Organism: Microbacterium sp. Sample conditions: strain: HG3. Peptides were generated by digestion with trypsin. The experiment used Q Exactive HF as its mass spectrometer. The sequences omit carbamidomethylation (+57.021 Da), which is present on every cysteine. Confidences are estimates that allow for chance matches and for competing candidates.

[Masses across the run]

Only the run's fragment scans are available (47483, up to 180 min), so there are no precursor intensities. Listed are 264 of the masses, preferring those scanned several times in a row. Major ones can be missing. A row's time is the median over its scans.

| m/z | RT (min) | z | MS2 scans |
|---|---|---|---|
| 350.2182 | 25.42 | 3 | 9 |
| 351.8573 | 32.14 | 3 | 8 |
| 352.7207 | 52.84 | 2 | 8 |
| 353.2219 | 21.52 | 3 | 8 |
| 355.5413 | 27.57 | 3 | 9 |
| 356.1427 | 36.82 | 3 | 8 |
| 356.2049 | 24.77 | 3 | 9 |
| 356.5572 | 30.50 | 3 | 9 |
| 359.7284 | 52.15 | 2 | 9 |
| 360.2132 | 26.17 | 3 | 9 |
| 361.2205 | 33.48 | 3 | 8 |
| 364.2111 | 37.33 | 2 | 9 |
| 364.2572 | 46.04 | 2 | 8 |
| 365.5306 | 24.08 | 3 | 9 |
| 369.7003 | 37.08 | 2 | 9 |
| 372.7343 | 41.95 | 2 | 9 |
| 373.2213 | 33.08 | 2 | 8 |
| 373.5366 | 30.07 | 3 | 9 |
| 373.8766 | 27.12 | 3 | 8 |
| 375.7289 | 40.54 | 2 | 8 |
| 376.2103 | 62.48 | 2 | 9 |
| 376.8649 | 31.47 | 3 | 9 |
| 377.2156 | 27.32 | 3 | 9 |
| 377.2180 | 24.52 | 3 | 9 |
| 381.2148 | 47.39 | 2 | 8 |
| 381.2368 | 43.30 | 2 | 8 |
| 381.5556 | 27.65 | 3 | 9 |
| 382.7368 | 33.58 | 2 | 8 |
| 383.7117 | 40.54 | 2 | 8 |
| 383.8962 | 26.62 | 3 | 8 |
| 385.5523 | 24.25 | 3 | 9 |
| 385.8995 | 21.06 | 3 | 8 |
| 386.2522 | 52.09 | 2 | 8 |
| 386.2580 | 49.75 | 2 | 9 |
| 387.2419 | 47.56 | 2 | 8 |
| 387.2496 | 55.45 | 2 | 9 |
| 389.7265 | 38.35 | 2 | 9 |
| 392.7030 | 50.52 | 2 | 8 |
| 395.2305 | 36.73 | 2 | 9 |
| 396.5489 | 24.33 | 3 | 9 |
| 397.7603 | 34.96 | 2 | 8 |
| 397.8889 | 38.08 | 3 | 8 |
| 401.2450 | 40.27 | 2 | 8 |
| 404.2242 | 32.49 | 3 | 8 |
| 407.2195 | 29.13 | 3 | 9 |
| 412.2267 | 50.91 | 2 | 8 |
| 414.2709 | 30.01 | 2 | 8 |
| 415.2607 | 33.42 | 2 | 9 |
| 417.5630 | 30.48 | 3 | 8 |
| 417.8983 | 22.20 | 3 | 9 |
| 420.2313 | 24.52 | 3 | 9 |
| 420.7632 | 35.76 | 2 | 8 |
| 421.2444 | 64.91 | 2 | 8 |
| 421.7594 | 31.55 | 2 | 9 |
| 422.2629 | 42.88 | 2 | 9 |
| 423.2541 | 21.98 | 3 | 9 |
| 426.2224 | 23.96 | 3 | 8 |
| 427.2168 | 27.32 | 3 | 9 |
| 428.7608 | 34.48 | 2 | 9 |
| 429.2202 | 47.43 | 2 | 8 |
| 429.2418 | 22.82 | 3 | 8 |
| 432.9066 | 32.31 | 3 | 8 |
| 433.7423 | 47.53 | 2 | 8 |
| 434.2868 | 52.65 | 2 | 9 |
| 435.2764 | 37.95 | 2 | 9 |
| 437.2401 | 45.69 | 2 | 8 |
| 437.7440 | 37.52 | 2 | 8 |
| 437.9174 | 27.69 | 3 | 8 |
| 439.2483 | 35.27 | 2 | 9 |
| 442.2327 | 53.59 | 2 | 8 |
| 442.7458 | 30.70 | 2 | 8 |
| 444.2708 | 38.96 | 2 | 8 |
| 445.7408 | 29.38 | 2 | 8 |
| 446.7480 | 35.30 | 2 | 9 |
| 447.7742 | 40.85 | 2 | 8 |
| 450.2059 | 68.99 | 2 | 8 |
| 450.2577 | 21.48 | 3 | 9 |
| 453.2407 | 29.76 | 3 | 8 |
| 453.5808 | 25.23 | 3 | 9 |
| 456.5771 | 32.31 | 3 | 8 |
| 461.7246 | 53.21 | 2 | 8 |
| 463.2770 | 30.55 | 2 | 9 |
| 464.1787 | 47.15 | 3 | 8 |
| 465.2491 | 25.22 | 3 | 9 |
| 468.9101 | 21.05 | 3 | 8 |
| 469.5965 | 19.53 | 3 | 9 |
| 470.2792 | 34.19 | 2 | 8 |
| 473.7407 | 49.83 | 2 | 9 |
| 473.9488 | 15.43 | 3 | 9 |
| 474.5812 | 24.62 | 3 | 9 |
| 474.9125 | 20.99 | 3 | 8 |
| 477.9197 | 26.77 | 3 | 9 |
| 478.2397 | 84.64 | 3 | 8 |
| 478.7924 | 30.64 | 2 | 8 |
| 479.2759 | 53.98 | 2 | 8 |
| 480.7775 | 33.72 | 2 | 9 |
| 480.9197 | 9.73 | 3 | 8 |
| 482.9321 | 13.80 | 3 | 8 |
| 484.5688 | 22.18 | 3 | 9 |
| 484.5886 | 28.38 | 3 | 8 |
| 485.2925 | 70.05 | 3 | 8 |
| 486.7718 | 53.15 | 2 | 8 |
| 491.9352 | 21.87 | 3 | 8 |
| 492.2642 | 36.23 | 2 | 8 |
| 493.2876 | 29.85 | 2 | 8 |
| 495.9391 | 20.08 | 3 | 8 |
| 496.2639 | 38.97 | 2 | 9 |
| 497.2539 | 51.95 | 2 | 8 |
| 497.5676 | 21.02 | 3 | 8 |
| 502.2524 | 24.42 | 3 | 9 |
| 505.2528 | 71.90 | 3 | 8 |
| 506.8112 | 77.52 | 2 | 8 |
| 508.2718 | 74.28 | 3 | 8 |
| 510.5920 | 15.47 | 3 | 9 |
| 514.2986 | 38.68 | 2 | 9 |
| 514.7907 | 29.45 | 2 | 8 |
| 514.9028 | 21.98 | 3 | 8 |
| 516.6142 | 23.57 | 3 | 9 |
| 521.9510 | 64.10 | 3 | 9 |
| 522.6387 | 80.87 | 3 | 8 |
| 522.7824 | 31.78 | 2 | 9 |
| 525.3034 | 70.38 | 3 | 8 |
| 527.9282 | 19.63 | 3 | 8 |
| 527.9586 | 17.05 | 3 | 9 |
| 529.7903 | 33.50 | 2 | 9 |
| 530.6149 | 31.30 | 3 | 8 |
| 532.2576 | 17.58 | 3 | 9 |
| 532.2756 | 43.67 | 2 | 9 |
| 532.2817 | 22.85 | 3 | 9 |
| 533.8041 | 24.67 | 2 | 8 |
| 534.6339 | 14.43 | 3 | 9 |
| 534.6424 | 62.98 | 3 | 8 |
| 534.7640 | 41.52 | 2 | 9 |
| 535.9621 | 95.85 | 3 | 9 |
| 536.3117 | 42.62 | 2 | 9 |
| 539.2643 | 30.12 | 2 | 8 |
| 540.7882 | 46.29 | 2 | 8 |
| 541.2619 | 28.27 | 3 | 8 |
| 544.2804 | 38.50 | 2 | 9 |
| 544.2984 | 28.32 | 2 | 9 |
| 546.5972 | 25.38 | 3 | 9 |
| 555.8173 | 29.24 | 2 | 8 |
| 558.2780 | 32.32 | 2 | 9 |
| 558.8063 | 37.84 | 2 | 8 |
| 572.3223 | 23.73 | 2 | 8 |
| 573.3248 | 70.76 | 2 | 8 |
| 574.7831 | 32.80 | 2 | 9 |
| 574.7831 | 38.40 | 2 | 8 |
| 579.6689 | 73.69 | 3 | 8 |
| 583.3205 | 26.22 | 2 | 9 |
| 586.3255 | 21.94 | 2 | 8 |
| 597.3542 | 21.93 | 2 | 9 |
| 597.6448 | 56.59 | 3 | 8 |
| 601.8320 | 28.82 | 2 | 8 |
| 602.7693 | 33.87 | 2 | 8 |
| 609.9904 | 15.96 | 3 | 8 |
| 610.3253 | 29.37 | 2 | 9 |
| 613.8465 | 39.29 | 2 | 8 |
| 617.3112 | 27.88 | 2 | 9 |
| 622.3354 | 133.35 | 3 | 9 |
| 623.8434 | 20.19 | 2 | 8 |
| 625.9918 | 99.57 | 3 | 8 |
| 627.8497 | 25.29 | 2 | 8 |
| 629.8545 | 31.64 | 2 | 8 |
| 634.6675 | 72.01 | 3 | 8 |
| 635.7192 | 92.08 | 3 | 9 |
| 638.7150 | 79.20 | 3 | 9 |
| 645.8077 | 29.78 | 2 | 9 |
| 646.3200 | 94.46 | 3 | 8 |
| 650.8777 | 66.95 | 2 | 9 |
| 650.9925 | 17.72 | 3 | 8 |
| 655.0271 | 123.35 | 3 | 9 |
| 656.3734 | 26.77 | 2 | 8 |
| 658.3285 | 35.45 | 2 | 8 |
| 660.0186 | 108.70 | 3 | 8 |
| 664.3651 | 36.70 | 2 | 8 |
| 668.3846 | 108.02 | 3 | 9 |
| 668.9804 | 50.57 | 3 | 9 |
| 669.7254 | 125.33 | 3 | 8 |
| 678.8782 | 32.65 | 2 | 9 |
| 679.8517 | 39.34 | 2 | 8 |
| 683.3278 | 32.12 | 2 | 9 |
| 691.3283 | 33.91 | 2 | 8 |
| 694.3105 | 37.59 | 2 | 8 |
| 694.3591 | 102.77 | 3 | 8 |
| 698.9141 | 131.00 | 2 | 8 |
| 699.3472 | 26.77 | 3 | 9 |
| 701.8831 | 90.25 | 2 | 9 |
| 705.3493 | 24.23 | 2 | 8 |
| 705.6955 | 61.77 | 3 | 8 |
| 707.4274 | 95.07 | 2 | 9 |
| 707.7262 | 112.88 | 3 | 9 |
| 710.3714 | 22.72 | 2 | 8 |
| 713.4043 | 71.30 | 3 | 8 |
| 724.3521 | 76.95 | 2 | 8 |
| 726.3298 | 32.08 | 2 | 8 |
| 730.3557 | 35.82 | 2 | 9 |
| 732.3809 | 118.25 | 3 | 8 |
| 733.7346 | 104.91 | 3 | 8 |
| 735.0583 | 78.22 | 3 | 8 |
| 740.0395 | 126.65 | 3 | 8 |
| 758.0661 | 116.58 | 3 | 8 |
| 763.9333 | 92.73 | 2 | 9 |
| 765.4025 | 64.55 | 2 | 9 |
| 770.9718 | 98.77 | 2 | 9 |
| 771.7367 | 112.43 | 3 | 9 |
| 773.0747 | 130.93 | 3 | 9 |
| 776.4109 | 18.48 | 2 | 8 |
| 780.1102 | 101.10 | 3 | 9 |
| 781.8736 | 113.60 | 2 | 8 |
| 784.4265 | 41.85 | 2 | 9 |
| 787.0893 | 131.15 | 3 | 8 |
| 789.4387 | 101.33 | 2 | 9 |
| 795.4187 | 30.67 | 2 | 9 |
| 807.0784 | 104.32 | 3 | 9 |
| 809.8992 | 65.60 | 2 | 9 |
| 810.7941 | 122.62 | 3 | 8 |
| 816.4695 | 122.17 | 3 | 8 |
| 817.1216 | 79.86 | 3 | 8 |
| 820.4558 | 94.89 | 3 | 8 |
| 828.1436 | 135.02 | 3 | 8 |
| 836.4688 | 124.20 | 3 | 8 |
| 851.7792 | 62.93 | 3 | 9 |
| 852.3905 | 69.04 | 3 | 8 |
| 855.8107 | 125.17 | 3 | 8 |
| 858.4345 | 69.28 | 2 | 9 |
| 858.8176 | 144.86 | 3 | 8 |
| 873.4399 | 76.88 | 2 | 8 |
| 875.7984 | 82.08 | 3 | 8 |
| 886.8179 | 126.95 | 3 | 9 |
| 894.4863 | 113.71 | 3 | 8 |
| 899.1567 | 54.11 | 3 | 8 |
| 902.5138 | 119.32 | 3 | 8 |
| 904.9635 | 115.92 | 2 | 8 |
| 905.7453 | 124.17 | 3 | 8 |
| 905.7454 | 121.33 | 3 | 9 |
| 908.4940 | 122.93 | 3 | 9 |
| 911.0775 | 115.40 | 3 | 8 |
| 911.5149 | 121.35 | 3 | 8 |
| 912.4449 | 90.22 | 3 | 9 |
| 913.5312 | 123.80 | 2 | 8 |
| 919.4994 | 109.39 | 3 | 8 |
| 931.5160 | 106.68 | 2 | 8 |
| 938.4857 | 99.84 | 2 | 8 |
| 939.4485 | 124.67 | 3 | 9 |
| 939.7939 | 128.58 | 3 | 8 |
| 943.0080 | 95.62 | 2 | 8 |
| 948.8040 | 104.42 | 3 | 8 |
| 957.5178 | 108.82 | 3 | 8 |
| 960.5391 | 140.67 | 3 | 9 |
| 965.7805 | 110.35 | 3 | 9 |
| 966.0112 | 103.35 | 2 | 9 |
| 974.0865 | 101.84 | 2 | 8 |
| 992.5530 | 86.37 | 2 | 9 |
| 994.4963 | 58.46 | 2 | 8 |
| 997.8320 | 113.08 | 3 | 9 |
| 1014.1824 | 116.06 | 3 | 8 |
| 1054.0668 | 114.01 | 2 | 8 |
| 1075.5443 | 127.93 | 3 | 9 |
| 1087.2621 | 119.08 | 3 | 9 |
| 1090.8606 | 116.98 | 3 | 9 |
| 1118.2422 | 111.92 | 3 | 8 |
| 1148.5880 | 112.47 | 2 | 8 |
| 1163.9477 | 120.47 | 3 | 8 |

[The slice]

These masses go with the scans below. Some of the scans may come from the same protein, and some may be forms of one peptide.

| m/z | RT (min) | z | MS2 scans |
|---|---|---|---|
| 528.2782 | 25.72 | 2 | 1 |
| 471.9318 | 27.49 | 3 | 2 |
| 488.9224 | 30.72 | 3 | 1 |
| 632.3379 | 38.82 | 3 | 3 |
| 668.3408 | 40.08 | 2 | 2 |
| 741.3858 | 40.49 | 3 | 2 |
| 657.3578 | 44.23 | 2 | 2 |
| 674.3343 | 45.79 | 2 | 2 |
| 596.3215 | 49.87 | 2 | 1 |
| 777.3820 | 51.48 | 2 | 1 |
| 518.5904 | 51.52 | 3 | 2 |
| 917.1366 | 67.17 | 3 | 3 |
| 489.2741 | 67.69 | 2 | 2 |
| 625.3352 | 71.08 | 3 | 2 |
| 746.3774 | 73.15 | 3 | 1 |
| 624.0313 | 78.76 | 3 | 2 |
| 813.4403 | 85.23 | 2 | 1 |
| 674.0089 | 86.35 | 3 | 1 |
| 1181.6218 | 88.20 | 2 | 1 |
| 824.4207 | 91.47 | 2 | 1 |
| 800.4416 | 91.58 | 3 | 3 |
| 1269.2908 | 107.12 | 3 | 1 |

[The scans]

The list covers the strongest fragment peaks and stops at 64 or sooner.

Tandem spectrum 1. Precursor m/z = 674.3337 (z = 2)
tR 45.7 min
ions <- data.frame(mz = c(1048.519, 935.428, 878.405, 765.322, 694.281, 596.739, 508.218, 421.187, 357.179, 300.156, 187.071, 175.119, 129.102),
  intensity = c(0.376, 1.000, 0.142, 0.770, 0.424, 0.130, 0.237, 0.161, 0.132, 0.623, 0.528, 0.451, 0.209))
ID: GEILGLAGESGCGK
Assignment confidence: 95%
Source protein: ABC transporter ATP-binding protein (NMQ05_01790, A0ACD4B7H5, Microbacterium maritypicum)
Peak annotations:
y10	935.428
y8	765.322
b3	300.156
b2	187.071
y7	694.281
y11	1048.519
y5	508.218
y1-H2O	129.102
y4	421.187
y9	878.405

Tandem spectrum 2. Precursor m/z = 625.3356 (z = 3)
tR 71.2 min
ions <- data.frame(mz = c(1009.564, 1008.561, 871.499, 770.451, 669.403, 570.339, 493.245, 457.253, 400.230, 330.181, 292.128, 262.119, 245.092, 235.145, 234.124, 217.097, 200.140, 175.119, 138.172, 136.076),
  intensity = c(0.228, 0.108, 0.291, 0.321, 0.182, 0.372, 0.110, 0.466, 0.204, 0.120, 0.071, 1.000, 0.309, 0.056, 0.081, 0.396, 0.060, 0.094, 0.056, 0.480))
ID: FNLYQSLHTTVIGPAGR
Assignment confidence: 99%
Source protein: Bifunctional (P)ppGpp synthetase/guanosine-3',5'-bis(Diphosphate) 3'-pyrophosphohydrolase (NMQ05_08710, A0ACD4BAH1, Microbacterium maritypicum)
Peak annotations:
b2	262.119
imm(Y)	136.076
y5	457.253
y6	570.339
y8	770.451
b2-NH3	245.092
y9	871.499
y4	400.230
y7	669.403
b8-H2O++	493.245
y10	1008.561
y1	175.119
a2	234.124
internal YQ	292.128

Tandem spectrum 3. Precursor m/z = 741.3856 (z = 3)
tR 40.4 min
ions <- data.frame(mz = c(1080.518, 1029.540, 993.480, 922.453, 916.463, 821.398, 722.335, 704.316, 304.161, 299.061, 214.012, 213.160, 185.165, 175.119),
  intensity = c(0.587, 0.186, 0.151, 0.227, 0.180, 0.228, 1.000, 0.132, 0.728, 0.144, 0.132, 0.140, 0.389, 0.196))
ID: VLSEHHVNILSATVTTTDER
Assignment confidence: 99%
Source protein: Bifunctional (P)ppGpp synthetase/guanosine-3',5'-bis(Diphosphate) 3'-pyrophosphohydrolase (NMQ05_08710, A0ACD4BAH1, Microbacterium maritypicum)
Peak annotations:
y6	722.335
y2	304.161
y10	1080.518
a2	185.165
y7	821.398
y8	922.453
y1	175.119
b9	1029.540
b8	916.463
y9	993.480
b2	213.160
y6-H2O	704.316

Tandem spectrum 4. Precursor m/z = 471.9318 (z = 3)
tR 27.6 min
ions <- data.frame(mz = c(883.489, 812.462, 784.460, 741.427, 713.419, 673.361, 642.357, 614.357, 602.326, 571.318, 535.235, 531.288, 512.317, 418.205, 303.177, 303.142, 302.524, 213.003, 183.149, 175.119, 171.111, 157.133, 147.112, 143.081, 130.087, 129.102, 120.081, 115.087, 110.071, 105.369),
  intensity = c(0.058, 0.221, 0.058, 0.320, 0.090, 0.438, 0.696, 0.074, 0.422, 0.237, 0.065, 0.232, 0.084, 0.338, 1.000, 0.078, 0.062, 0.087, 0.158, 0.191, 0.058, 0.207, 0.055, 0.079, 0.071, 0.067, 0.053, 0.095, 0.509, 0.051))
ID: ALRTEAVAAIDQR
Assignment confidence: 99%
Peak annotations:
y2	303.177
b6	642.357
y6	673.361
y5	602.326
y3	418.205
b7	741.427
b5	571.318
y4	531.288
b8	812.462
a2	157.133
y1	175.119
internal AA-CO	115.087
internal AA	143.081
a6	614.357
internal AV	171.111

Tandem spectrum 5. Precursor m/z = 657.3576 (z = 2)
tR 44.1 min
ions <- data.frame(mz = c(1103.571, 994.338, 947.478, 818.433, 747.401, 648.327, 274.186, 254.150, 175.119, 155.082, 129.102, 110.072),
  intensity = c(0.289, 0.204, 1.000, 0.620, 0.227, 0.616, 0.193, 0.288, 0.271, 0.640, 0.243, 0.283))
ID: IPGVEAVSTGEVR
Assignment confidence: 99%
Peak annotations:
y9	947.478
internal PG	155.082
y8	818.433
y6	648.327
y11	1103.571
internal PGV	254.150
y1	175.119
y7	747.401
y2	274.186

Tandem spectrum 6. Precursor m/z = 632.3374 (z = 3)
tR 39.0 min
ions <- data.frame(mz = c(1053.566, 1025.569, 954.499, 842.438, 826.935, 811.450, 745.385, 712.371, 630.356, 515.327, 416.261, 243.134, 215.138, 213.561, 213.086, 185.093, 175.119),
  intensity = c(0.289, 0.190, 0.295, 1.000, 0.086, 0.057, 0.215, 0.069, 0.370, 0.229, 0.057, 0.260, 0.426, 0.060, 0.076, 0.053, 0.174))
ID: LETQSRPAAVPDDVLQR
Assignment confidence: 99%
Peak annotations:
y7	842.438
a2	215.138
y5	630.356
b9	954.499
b10	1053.566
b2	243.134
y4	515.327
y6	745.385
a10	1025.569
y1	175.119
y15++	826.935
internal PD	213.086
y3	416.261
internal PD-CO	185.093

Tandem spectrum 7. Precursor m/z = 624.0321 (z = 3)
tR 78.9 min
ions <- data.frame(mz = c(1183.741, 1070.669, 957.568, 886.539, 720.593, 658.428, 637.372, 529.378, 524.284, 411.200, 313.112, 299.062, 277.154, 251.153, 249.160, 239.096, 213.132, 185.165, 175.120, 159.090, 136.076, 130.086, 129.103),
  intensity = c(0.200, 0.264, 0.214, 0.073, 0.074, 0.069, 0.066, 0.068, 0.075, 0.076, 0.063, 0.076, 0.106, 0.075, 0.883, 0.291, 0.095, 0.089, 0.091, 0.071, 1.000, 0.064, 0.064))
ID: YITTAHLIADIELLRK
Assignment confidence: 90%
Peak annotations:
imm(Y)	136.076
a2	249.160
y9	1070.669
y8	957.568
y10	1183.741
b2	277.154
internal TTAH	411.200
y7	886.539
y5	658.428
y4	529.378
y1-NH3	130.086
y1-H2O	129.103

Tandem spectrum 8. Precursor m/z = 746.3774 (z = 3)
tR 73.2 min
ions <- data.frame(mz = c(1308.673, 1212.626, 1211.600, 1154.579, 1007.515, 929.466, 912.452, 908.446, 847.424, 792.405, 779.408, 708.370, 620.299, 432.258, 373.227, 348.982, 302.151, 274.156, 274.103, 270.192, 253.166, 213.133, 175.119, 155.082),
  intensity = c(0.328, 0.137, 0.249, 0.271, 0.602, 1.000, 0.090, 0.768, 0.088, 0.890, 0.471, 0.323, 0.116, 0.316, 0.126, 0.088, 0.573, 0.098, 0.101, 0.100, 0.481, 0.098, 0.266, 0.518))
ID: IRPFYDHPGFVEAFETGVR
Assignment confidence: 99%
Source protein: Coproporphyrin III ferrochelatase (cpfC, A0AAJ6AQV1, Microbacterium maritypicum)
Peak annotations:
b7	929.466
b6	792.405
y8	908.446
y9	1007.515
internal PGF	302.151
internal PG	155.082
b2-NH3	253.166
y7	779.408
y12	1308.673
y6	708.370
y4	432.258
y10	1154.579
y1	175.119
y11	1211.600
b2	270.192
b7-NH3	912.452

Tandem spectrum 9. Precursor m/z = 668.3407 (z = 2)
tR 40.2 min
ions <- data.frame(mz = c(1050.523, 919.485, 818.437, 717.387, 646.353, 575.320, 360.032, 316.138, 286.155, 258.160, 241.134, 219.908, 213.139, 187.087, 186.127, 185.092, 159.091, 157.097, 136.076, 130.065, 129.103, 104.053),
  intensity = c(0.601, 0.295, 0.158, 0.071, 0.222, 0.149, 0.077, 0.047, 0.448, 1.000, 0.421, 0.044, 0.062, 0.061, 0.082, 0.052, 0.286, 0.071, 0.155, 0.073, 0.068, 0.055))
ID: WVMTTAAGGGASVK
Assignment confidence: 75%
Other candidates: WVMTTAAGGGGTVK [10%]
Source protein: D-2-hydroxyacid dehydrogenase (NMQ05_06105, A0ACD4B9U5, Microbacterium maritypicum), if the peptide is right
Peak annotations, assuming the first:
a2	258.160
y12	1050.523
b2	286.155
y11	919.485
imm(W)	159.091
y8	646.353
y10	818.437
y7	575.320
y9	717.387
y1-H2O	129.103
imm(M)	104.053

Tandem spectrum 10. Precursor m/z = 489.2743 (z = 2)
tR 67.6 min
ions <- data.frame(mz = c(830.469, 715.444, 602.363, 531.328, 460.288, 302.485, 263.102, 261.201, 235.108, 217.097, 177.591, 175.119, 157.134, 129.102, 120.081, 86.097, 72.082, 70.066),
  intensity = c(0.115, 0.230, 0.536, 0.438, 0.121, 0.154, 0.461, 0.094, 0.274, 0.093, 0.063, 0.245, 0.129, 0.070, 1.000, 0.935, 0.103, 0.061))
ID: FDLAATLAR
Assignment confidence: 95%
Peak annotations:
imm(F)	120.081
imm(L/I)	86.097
y6	602.363
b2	263.102
y5	531.328
a2	235.108
y1	175.119
y7	715.444
y4	460.288
y8	830.469

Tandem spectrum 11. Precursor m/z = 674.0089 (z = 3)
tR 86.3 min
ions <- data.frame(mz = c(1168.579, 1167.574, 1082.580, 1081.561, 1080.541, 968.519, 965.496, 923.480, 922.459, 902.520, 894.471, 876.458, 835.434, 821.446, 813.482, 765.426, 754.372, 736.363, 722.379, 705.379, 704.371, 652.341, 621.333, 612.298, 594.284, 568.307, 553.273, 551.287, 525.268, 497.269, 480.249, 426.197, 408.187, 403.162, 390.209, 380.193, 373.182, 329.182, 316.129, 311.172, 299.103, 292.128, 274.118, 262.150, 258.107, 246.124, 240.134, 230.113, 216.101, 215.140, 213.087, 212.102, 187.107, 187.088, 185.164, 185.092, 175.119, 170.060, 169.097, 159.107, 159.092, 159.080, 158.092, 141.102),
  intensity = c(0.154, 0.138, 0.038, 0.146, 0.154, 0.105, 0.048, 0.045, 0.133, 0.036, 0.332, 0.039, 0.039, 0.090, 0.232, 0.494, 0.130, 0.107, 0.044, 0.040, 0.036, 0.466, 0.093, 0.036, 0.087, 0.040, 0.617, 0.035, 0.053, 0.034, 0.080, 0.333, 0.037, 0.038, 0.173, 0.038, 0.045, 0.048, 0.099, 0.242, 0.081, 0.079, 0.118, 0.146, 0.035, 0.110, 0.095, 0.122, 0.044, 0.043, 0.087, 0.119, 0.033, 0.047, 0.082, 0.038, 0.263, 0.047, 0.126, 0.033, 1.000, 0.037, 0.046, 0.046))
ID: QTVPAAADVSWELVYQSR
Assignment confidence: 99%
Source protein: Coproporphyrin III ferrochelatase (cpfC, A0AAJ6AQV1, Microbacterium maritypicum)
Peak annotations:
imm(W)	159.092
y4	553.273
y6	765.426
y5	652.341
internal PAAAD	426.197
y7	894.471
y1	175.119
b3-H2O	311.172
y3	390.209
y9 M+1	1168.579
y8	1080.541
y2	262.150
y9	1167.574
b10-H2O	922.459
b8	754.372
internal PA	169.097
b2	230.113
b2-H2O	212.102
internal SW	274.118
internal SW-CO	246.124
b8-H2O	736.363
internal WE	316.129
internal PAA	240.134
b7-H2O	621.333
b2-NH3	213.087
b5-NH3	480.249
internal YQ	292.128
internal PAAADV	525.268
b3	329.182
y1-NH3	158.092
internal PA-CO	141.102
y3-NH3	373.182
b6	568.307
y7-H2O	876.458
b9-H2O	835.434
internal SWE	403.162
internal AAD	258.107
b6-NH3	551.287
b5	497.269
internal VS	187.107

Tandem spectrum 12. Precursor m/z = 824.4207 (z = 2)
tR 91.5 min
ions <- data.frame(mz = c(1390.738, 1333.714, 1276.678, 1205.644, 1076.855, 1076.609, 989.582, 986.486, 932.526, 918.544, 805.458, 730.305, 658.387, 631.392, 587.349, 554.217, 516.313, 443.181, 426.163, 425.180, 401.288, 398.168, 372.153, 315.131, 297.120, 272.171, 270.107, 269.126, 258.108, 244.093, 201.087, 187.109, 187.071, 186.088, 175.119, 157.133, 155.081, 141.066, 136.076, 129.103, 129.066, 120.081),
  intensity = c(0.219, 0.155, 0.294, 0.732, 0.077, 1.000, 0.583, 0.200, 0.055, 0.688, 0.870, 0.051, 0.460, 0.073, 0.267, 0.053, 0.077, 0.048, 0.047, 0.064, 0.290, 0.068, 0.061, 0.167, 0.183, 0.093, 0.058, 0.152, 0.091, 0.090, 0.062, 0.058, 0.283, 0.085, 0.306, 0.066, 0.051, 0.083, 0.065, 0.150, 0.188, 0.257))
ID: AGEGGAESALFAADLLR
Assignment confidence: 99%
Source protein: Peptide chain release factor 1 (prfA, A0ACD4B258, Microbacterium maritypicum)
Peak annotations:
y10	1076.609
y7	805.458
y11	1205.644
y8	918.544
y9	989.582
y6	658.387
y1	175.119
y12	1276.678
y3	401.288
internal GE	187.071
y5	587.349
imm(F)	120.081
y14	1390.738
b2	129.066
b4-H2O	297.120
b4	315.131
y13	1333.714
b3	258.108
internal GEG	244.093
internal GGA	186.088
y4	516.313
b6-H2O	425.180
internal AE	201.087
b5	372.153
b7-H2O	554.217
b9	730.305
b6	443.181

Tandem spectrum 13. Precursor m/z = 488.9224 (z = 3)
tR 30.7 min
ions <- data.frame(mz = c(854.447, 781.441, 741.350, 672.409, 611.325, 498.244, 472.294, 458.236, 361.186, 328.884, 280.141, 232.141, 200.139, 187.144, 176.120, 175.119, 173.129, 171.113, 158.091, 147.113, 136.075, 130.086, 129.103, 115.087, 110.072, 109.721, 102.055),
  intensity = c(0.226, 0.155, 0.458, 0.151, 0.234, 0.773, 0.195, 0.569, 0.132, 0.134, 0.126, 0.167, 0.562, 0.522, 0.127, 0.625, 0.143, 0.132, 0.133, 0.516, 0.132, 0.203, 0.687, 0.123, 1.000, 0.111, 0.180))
ID: SRVDPEGLLHEGR
Assignment confidence: 99%
Peak annotations:
imm(H)	110.072
y4	498.244
y1	175.119
b4	458.236
b7	741.350
y5	611.325
b8	854.447
imm(E)	102.055
y2	232.141
y7	781.441
y1-NH3	158.091
y3	361.186
internal GL	171.113
y1 M+1	176.120

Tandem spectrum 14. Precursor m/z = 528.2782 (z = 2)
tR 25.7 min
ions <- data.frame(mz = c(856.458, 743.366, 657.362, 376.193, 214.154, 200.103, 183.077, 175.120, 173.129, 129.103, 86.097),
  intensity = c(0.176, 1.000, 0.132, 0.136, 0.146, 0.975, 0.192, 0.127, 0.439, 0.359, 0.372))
ID: AQLPDVQER
Assignment confidence: 90%
Peak annotations:
y6	743.366
b2	200.103
imm(L/I)	86.097
b2-NH3	183.077
y7	856.458
y1	175.120

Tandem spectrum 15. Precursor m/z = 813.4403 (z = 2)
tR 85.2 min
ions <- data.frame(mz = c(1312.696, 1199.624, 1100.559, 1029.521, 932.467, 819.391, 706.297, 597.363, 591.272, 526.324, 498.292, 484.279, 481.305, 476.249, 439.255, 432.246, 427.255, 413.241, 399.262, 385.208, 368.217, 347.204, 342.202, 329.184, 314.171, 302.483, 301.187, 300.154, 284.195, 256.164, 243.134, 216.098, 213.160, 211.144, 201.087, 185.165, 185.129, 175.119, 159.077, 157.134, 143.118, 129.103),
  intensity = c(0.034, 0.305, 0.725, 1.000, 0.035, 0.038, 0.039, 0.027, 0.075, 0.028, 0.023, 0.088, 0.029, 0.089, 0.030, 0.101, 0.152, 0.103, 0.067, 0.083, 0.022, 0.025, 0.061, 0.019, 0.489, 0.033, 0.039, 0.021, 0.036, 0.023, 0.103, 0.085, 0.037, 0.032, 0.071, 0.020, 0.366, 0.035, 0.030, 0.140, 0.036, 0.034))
ID: LAELVAPLIDDETAR
Assignment confidence: 99%
Peak annotations:
y9	1029.521
y10	1100.559
b3	314.171
b2	185.129
y11	1199.624
b4	427.255
a2	157.134
internal EL	243.134
internal AELV	413.241
y4	476.249
y5	591.272
internal AE	201.087
a4	399.262
internal ELV	342.202
y6	706.297
y7	819.391
internal LV	213.160
internal LVA	284.195
y8	932.467
y1	175.119
internal PL	211.144
internal PLID	439.255
b5	526.324
b6	597.363
y3	347.204
internal LV-CO	185.165

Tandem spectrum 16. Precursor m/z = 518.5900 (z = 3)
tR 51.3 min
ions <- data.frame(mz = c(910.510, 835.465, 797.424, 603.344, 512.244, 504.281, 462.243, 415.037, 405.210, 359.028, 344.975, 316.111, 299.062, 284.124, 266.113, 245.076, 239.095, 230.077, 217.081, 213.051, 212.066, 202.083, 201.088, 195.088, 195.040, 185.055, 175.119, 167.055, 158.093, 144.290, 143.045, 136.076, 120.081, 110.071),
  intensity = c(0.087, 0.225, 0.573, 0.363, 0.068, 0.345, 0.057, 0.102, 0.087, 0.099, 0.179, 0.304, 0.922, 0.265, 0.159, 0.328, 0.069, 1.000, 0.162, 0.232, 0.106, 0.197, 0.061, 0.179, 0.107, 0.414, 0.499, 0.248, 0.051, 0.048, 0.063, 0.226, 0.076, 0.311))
ID: DNVDEAIGHVVTER
Assignment confidence: 99%
Peak annotations:
b2	230.077
y7	797.424
y1	175.119
y5	603.344
y4	504.281
internal DE	245.076
imm(H)	110.071
internal DEA	316.111
b2-NH3	213.051
a2	202.083
internal GH	195.088
internal DE-CO	217.081
b2-H2O	212.066
y8	910.510
y3	405.210
internal EA	201.088
y1-NH3	158.093

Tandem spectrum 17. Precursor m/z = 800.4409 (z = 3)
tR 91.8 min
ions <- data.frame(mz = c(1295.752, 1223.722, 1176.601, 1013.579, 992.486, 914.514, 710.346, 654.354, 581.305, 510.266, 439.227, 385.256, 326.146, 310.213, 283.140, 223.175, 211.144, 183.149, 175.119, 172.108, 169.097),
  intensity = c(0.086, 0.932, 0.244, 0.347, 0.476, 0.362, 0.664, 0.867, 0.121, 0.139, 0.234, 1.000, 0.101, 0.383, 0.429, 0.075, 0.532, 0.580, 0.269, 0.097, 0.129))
ID: STHIAAEPGQIAPIVLFPGDPLR
Assignment confidence: 99%
Source protein: Purine-nucleoside phosphorylase (deoD, A0ACD4B787, Microbacterium maritypicum)
Peak annotations:
y3	385.256
y11	1223.722
y6	654.354
b7	710.346
internal PI-CO	183.149
internal PI	211.144
b10	992.486
internal PGQ	283.140
internal PIV	310.213
y8	914.514
y9	1013.579
y1	175.119
b12	1176.601
b4	439.227
b5	510.266
internal AP	169.097
b6	581.305
b3	326.146

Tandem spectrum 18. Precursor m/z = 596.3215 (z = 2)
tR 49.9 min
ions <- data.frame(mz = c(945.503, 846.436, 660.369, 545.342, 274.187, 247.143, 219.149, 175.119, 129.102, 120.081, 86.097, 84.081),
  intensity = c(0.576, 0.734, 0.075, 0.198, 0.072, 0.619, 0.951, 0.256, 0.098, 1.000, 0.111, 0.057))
ID: VFVGEDGTLVR
Assignment confidence: 99%
Peak annotations:
imm(F)	120.081
a2	219.149
y8	846.436
b2	247.143
y9	945.503
y1	175.119
y5	545.342
imm(L/I)	86.097
y6	660.369
y2	274.187

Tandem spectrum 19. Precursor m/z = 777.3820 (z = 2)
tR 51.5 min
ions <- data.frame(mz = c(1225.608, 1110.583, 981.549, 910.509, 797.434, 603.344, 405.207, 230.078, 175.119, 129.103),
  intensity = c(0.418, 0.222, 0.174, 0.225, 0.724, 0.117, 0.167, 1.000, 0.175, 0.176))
Same neutral mass as scan 16, at another charge and at about the same time. Recurring here: that scan's b2, y1, y3, y5, y7 and y8.
ID: DNVDEAIGHVVTER
Assignment confidence: 99%
Peak annotations:
b2	230.078
y7	797.434
y11	1225.608
y8	910.509
y10	1110.583
y1	175.119
y9	981.549
y3	405.207
y5	603.344

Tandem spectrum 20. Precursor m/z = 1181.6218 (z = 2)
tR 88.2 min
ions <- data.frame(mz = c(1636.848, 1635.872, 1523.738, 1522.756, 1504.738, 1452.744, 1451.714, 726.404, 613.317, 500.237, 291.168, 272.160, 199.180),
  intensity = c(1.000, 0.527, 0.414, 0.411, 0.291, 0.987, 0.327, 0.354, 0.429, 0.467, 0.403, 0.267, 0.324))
ID: IIAEDAILATNTSSLSVEEIGSK at M+1
Assignment confidence: 55%
Peak annotations:
y16	1635.872
b6	613.317
y15	1522.756
y3	291.168
b7	726.404
y14	1451.714
a2	199.180
y15-H2O	1504.738

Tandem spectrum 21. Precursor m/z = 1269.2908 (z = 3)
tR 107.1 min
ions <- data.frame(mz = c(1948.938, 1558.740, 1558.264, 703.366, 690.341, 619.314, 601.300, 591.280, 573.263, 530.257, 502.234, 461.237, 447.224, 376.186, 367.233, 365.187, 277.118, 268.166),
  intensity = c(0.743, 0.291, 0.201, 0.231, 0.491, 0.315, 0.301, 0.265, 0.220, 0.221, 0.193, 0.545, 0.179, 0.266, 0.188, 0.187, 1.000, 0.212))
ID: FEVTAAAPVAVAGAAGGAGAAEAEEEKDSFDVILEAAGDK at M+1
Assignment confidence: 60%
Source protein: 50S ribosomal protein L7/L12 (rplL, A0ACD4B4M9, Microbacterium maritypicum), if the peptide is right
Peak annotations:
b2	277.118
y18-NH3	1948.938
y5	461.237
b7	690.341
b6	619.314
b6-H2O	601.300
b3	376.186
y7	703.366
b5-H2O	530.257
y6-NH3	573.263
internal APV	268.166
y33++	1558.264
internal PVAV	367.233

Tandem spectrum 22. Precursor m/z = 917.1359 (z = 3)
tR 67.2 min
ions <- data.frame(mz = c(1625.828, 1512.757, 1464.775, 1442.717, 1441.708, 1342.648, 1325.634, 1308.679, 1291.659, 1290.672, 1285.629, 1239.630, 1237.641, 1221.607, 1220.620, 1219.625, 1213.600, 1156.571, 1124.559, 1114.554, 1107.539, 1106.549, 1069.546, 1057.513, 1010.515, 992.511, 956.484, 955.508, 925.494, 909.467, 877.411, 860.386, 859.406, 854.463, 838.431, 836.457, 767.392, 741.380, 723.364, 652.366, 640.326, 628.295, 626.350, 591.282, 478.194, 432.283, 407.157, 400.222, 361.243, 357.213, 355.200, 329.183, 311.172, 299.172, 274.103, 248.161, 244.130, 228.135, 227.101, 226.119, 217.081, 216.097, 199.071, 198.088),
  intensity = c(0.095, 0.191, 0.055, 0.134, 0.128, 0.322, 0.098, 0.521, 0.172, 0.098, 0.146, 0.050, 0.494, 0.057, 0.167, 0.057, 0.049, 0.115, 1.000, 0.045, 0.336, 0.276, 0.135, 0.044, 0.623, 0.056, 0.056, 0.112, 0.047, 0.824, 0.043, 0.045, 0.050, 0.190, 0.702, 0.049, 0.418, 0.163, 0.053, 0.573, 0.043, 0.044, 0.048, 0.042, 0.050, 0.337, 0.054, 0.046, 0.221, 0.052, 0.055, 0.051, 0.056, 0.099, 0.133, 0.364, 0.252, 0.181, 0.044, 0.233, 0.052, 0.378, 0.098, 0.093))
ID: IDKPEGTITNSEGVALNTAADGYALTK
Assignment confidence: 99%
Peak annotations:
y11	1124.559
y9	909.467
y8	838.431
y10	1010.515
y6	652.366
y13	1308.679
y12	1237.641
y7	767.392
internal TN	216.097
y2	248.161
y4	432.283
y11-NH3	1107.539
b13	1342.648
y11-H2O	1106.549
internal DK	244.130
y3	361.243
b15	1512.757
b8	854.463
internal LN	228.135
y13-NH3	1291.659
y12-NH3	1220.620
b7	741.380
b12	1285.629
b10	1069.546
b14 M+1	1442.717
internal SEG	274.103
b14	1441.708
b11	1156.571
b9	955.508
internal ALN	299.172
internal SE-H2O	199.071
b13-NH3	1325.634
y13-H2O	1290.672
b16	1625.828
internal TN-H2O	198.088
y12-H2O	1219.625
y10-H2O	992.511
internal ITN-H2O	311.172
b19++	956.484
internal KPE	355.200
y15	1464.775
internal ADGY	407.157
b7-H2O	723.364
internal SE	217.081
b3	357.213
internal ITN	329.183
b8-H2O	836.457
internal ALNT	400.222
internal PE	227.101
b6	640.326

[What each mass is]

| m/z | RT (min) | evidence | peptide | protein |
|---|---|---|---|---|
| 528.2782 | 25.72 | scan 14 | AQLPDVQER | - |
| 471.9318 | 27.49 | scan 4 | ALRTEAVAAIDQR | - |
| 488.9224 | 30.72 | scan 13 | SRVDPEGLLHEGR | - |
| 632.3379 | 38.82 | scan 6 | LETQSRPAAVPDDVLQR | - |
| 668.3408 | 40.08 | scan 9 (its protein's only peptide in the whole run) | WVMTTAAGGGASVK (uncertain) | D-2-hydroxyacid dehydrogenase (A0ACD4B9U5), if the peptide is right (rests on one peptide) |
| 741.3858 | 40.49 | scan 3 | VLSEHHVNILSATVTTTDER | Bifunctional (P)ppGpp synthetase/guanosine-3',5'-bis(Diphosphate) 3'-pyrophosphohydrolase (A0ACD4BAH1) |
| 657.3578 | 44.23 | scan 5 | IPGVEAVSTGEVR | - |
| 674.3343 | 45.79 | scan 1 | GEILGLAGESGCGK | ABC transporter ATP-binding protein (A0ACD4B7H5) |
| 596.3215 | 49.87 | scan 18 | VFVGEDGTLVR | - |
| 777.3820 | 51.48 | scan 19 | DNVDEAIGHVVTER | - |
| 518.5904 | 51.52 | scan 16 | DNVDEAIGHVVTER | - |
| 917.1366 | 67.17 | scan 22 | IDKPEGTITNSEGVALNTAADGYALTK | - |
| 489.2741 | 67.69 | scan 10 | FDLAATLAR | - |
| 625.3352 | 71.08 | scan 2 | FNLYQSLHTTVIGPAGR | Bifunctional (P)ppGpp synthetase/guanosine-3',5'-bis(Diphosphate) 3'-pyrophosphohydrolase (A0ACD4BAH1) |
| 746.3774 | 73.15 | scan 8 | IRPFYDHPGFVEAFETGVR | cpfC |
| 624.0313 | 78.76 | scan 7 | YITTAHLIADIELLRK | - |
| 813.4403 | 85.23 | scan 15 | LAELVAPLIDDETAR | - |
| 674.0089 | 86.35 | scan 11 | QTVPAAADVSWELVYQSR | cpfC |
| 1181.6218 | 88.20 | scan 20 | IIAEDAILATNTSSLSVEEIGSK at M+1 (uncertain) | - |
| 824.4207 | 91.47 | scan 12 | AGEGGAESALFAADLLR | prfA |
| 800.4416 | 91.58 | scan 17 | STHIAAEPGQIAPIVLFPGDPLR | deoD |
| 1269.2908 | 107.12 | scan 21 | FEVTAAAPVAVAGAAGGAGAAEAEEEKDSFDVILEAAGDK at M+1 (uncertain) | rplL, if the peptide is right |

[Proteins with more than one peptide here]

- Scans 2 and 3: 2 peptides of Bifunctional (P)ppGpp synthetase/guanosine-3',5'-bis(Diphosphate) 3'-pyrophosphohydrolase (NMQ05_08710, A0ACD4BAH1, Microbacterium maritypicum). These scans cover residues 324-340 and 693-712 of its 750 residues.
- Scans 8 and 11: 2 peptides of Coproporphyrin III ferrochelatase (cpfC, A0AAJ6AQV1, Microbacterium maritypicum). These scans cover residues 169-187 and 250-267 of its 394 residues.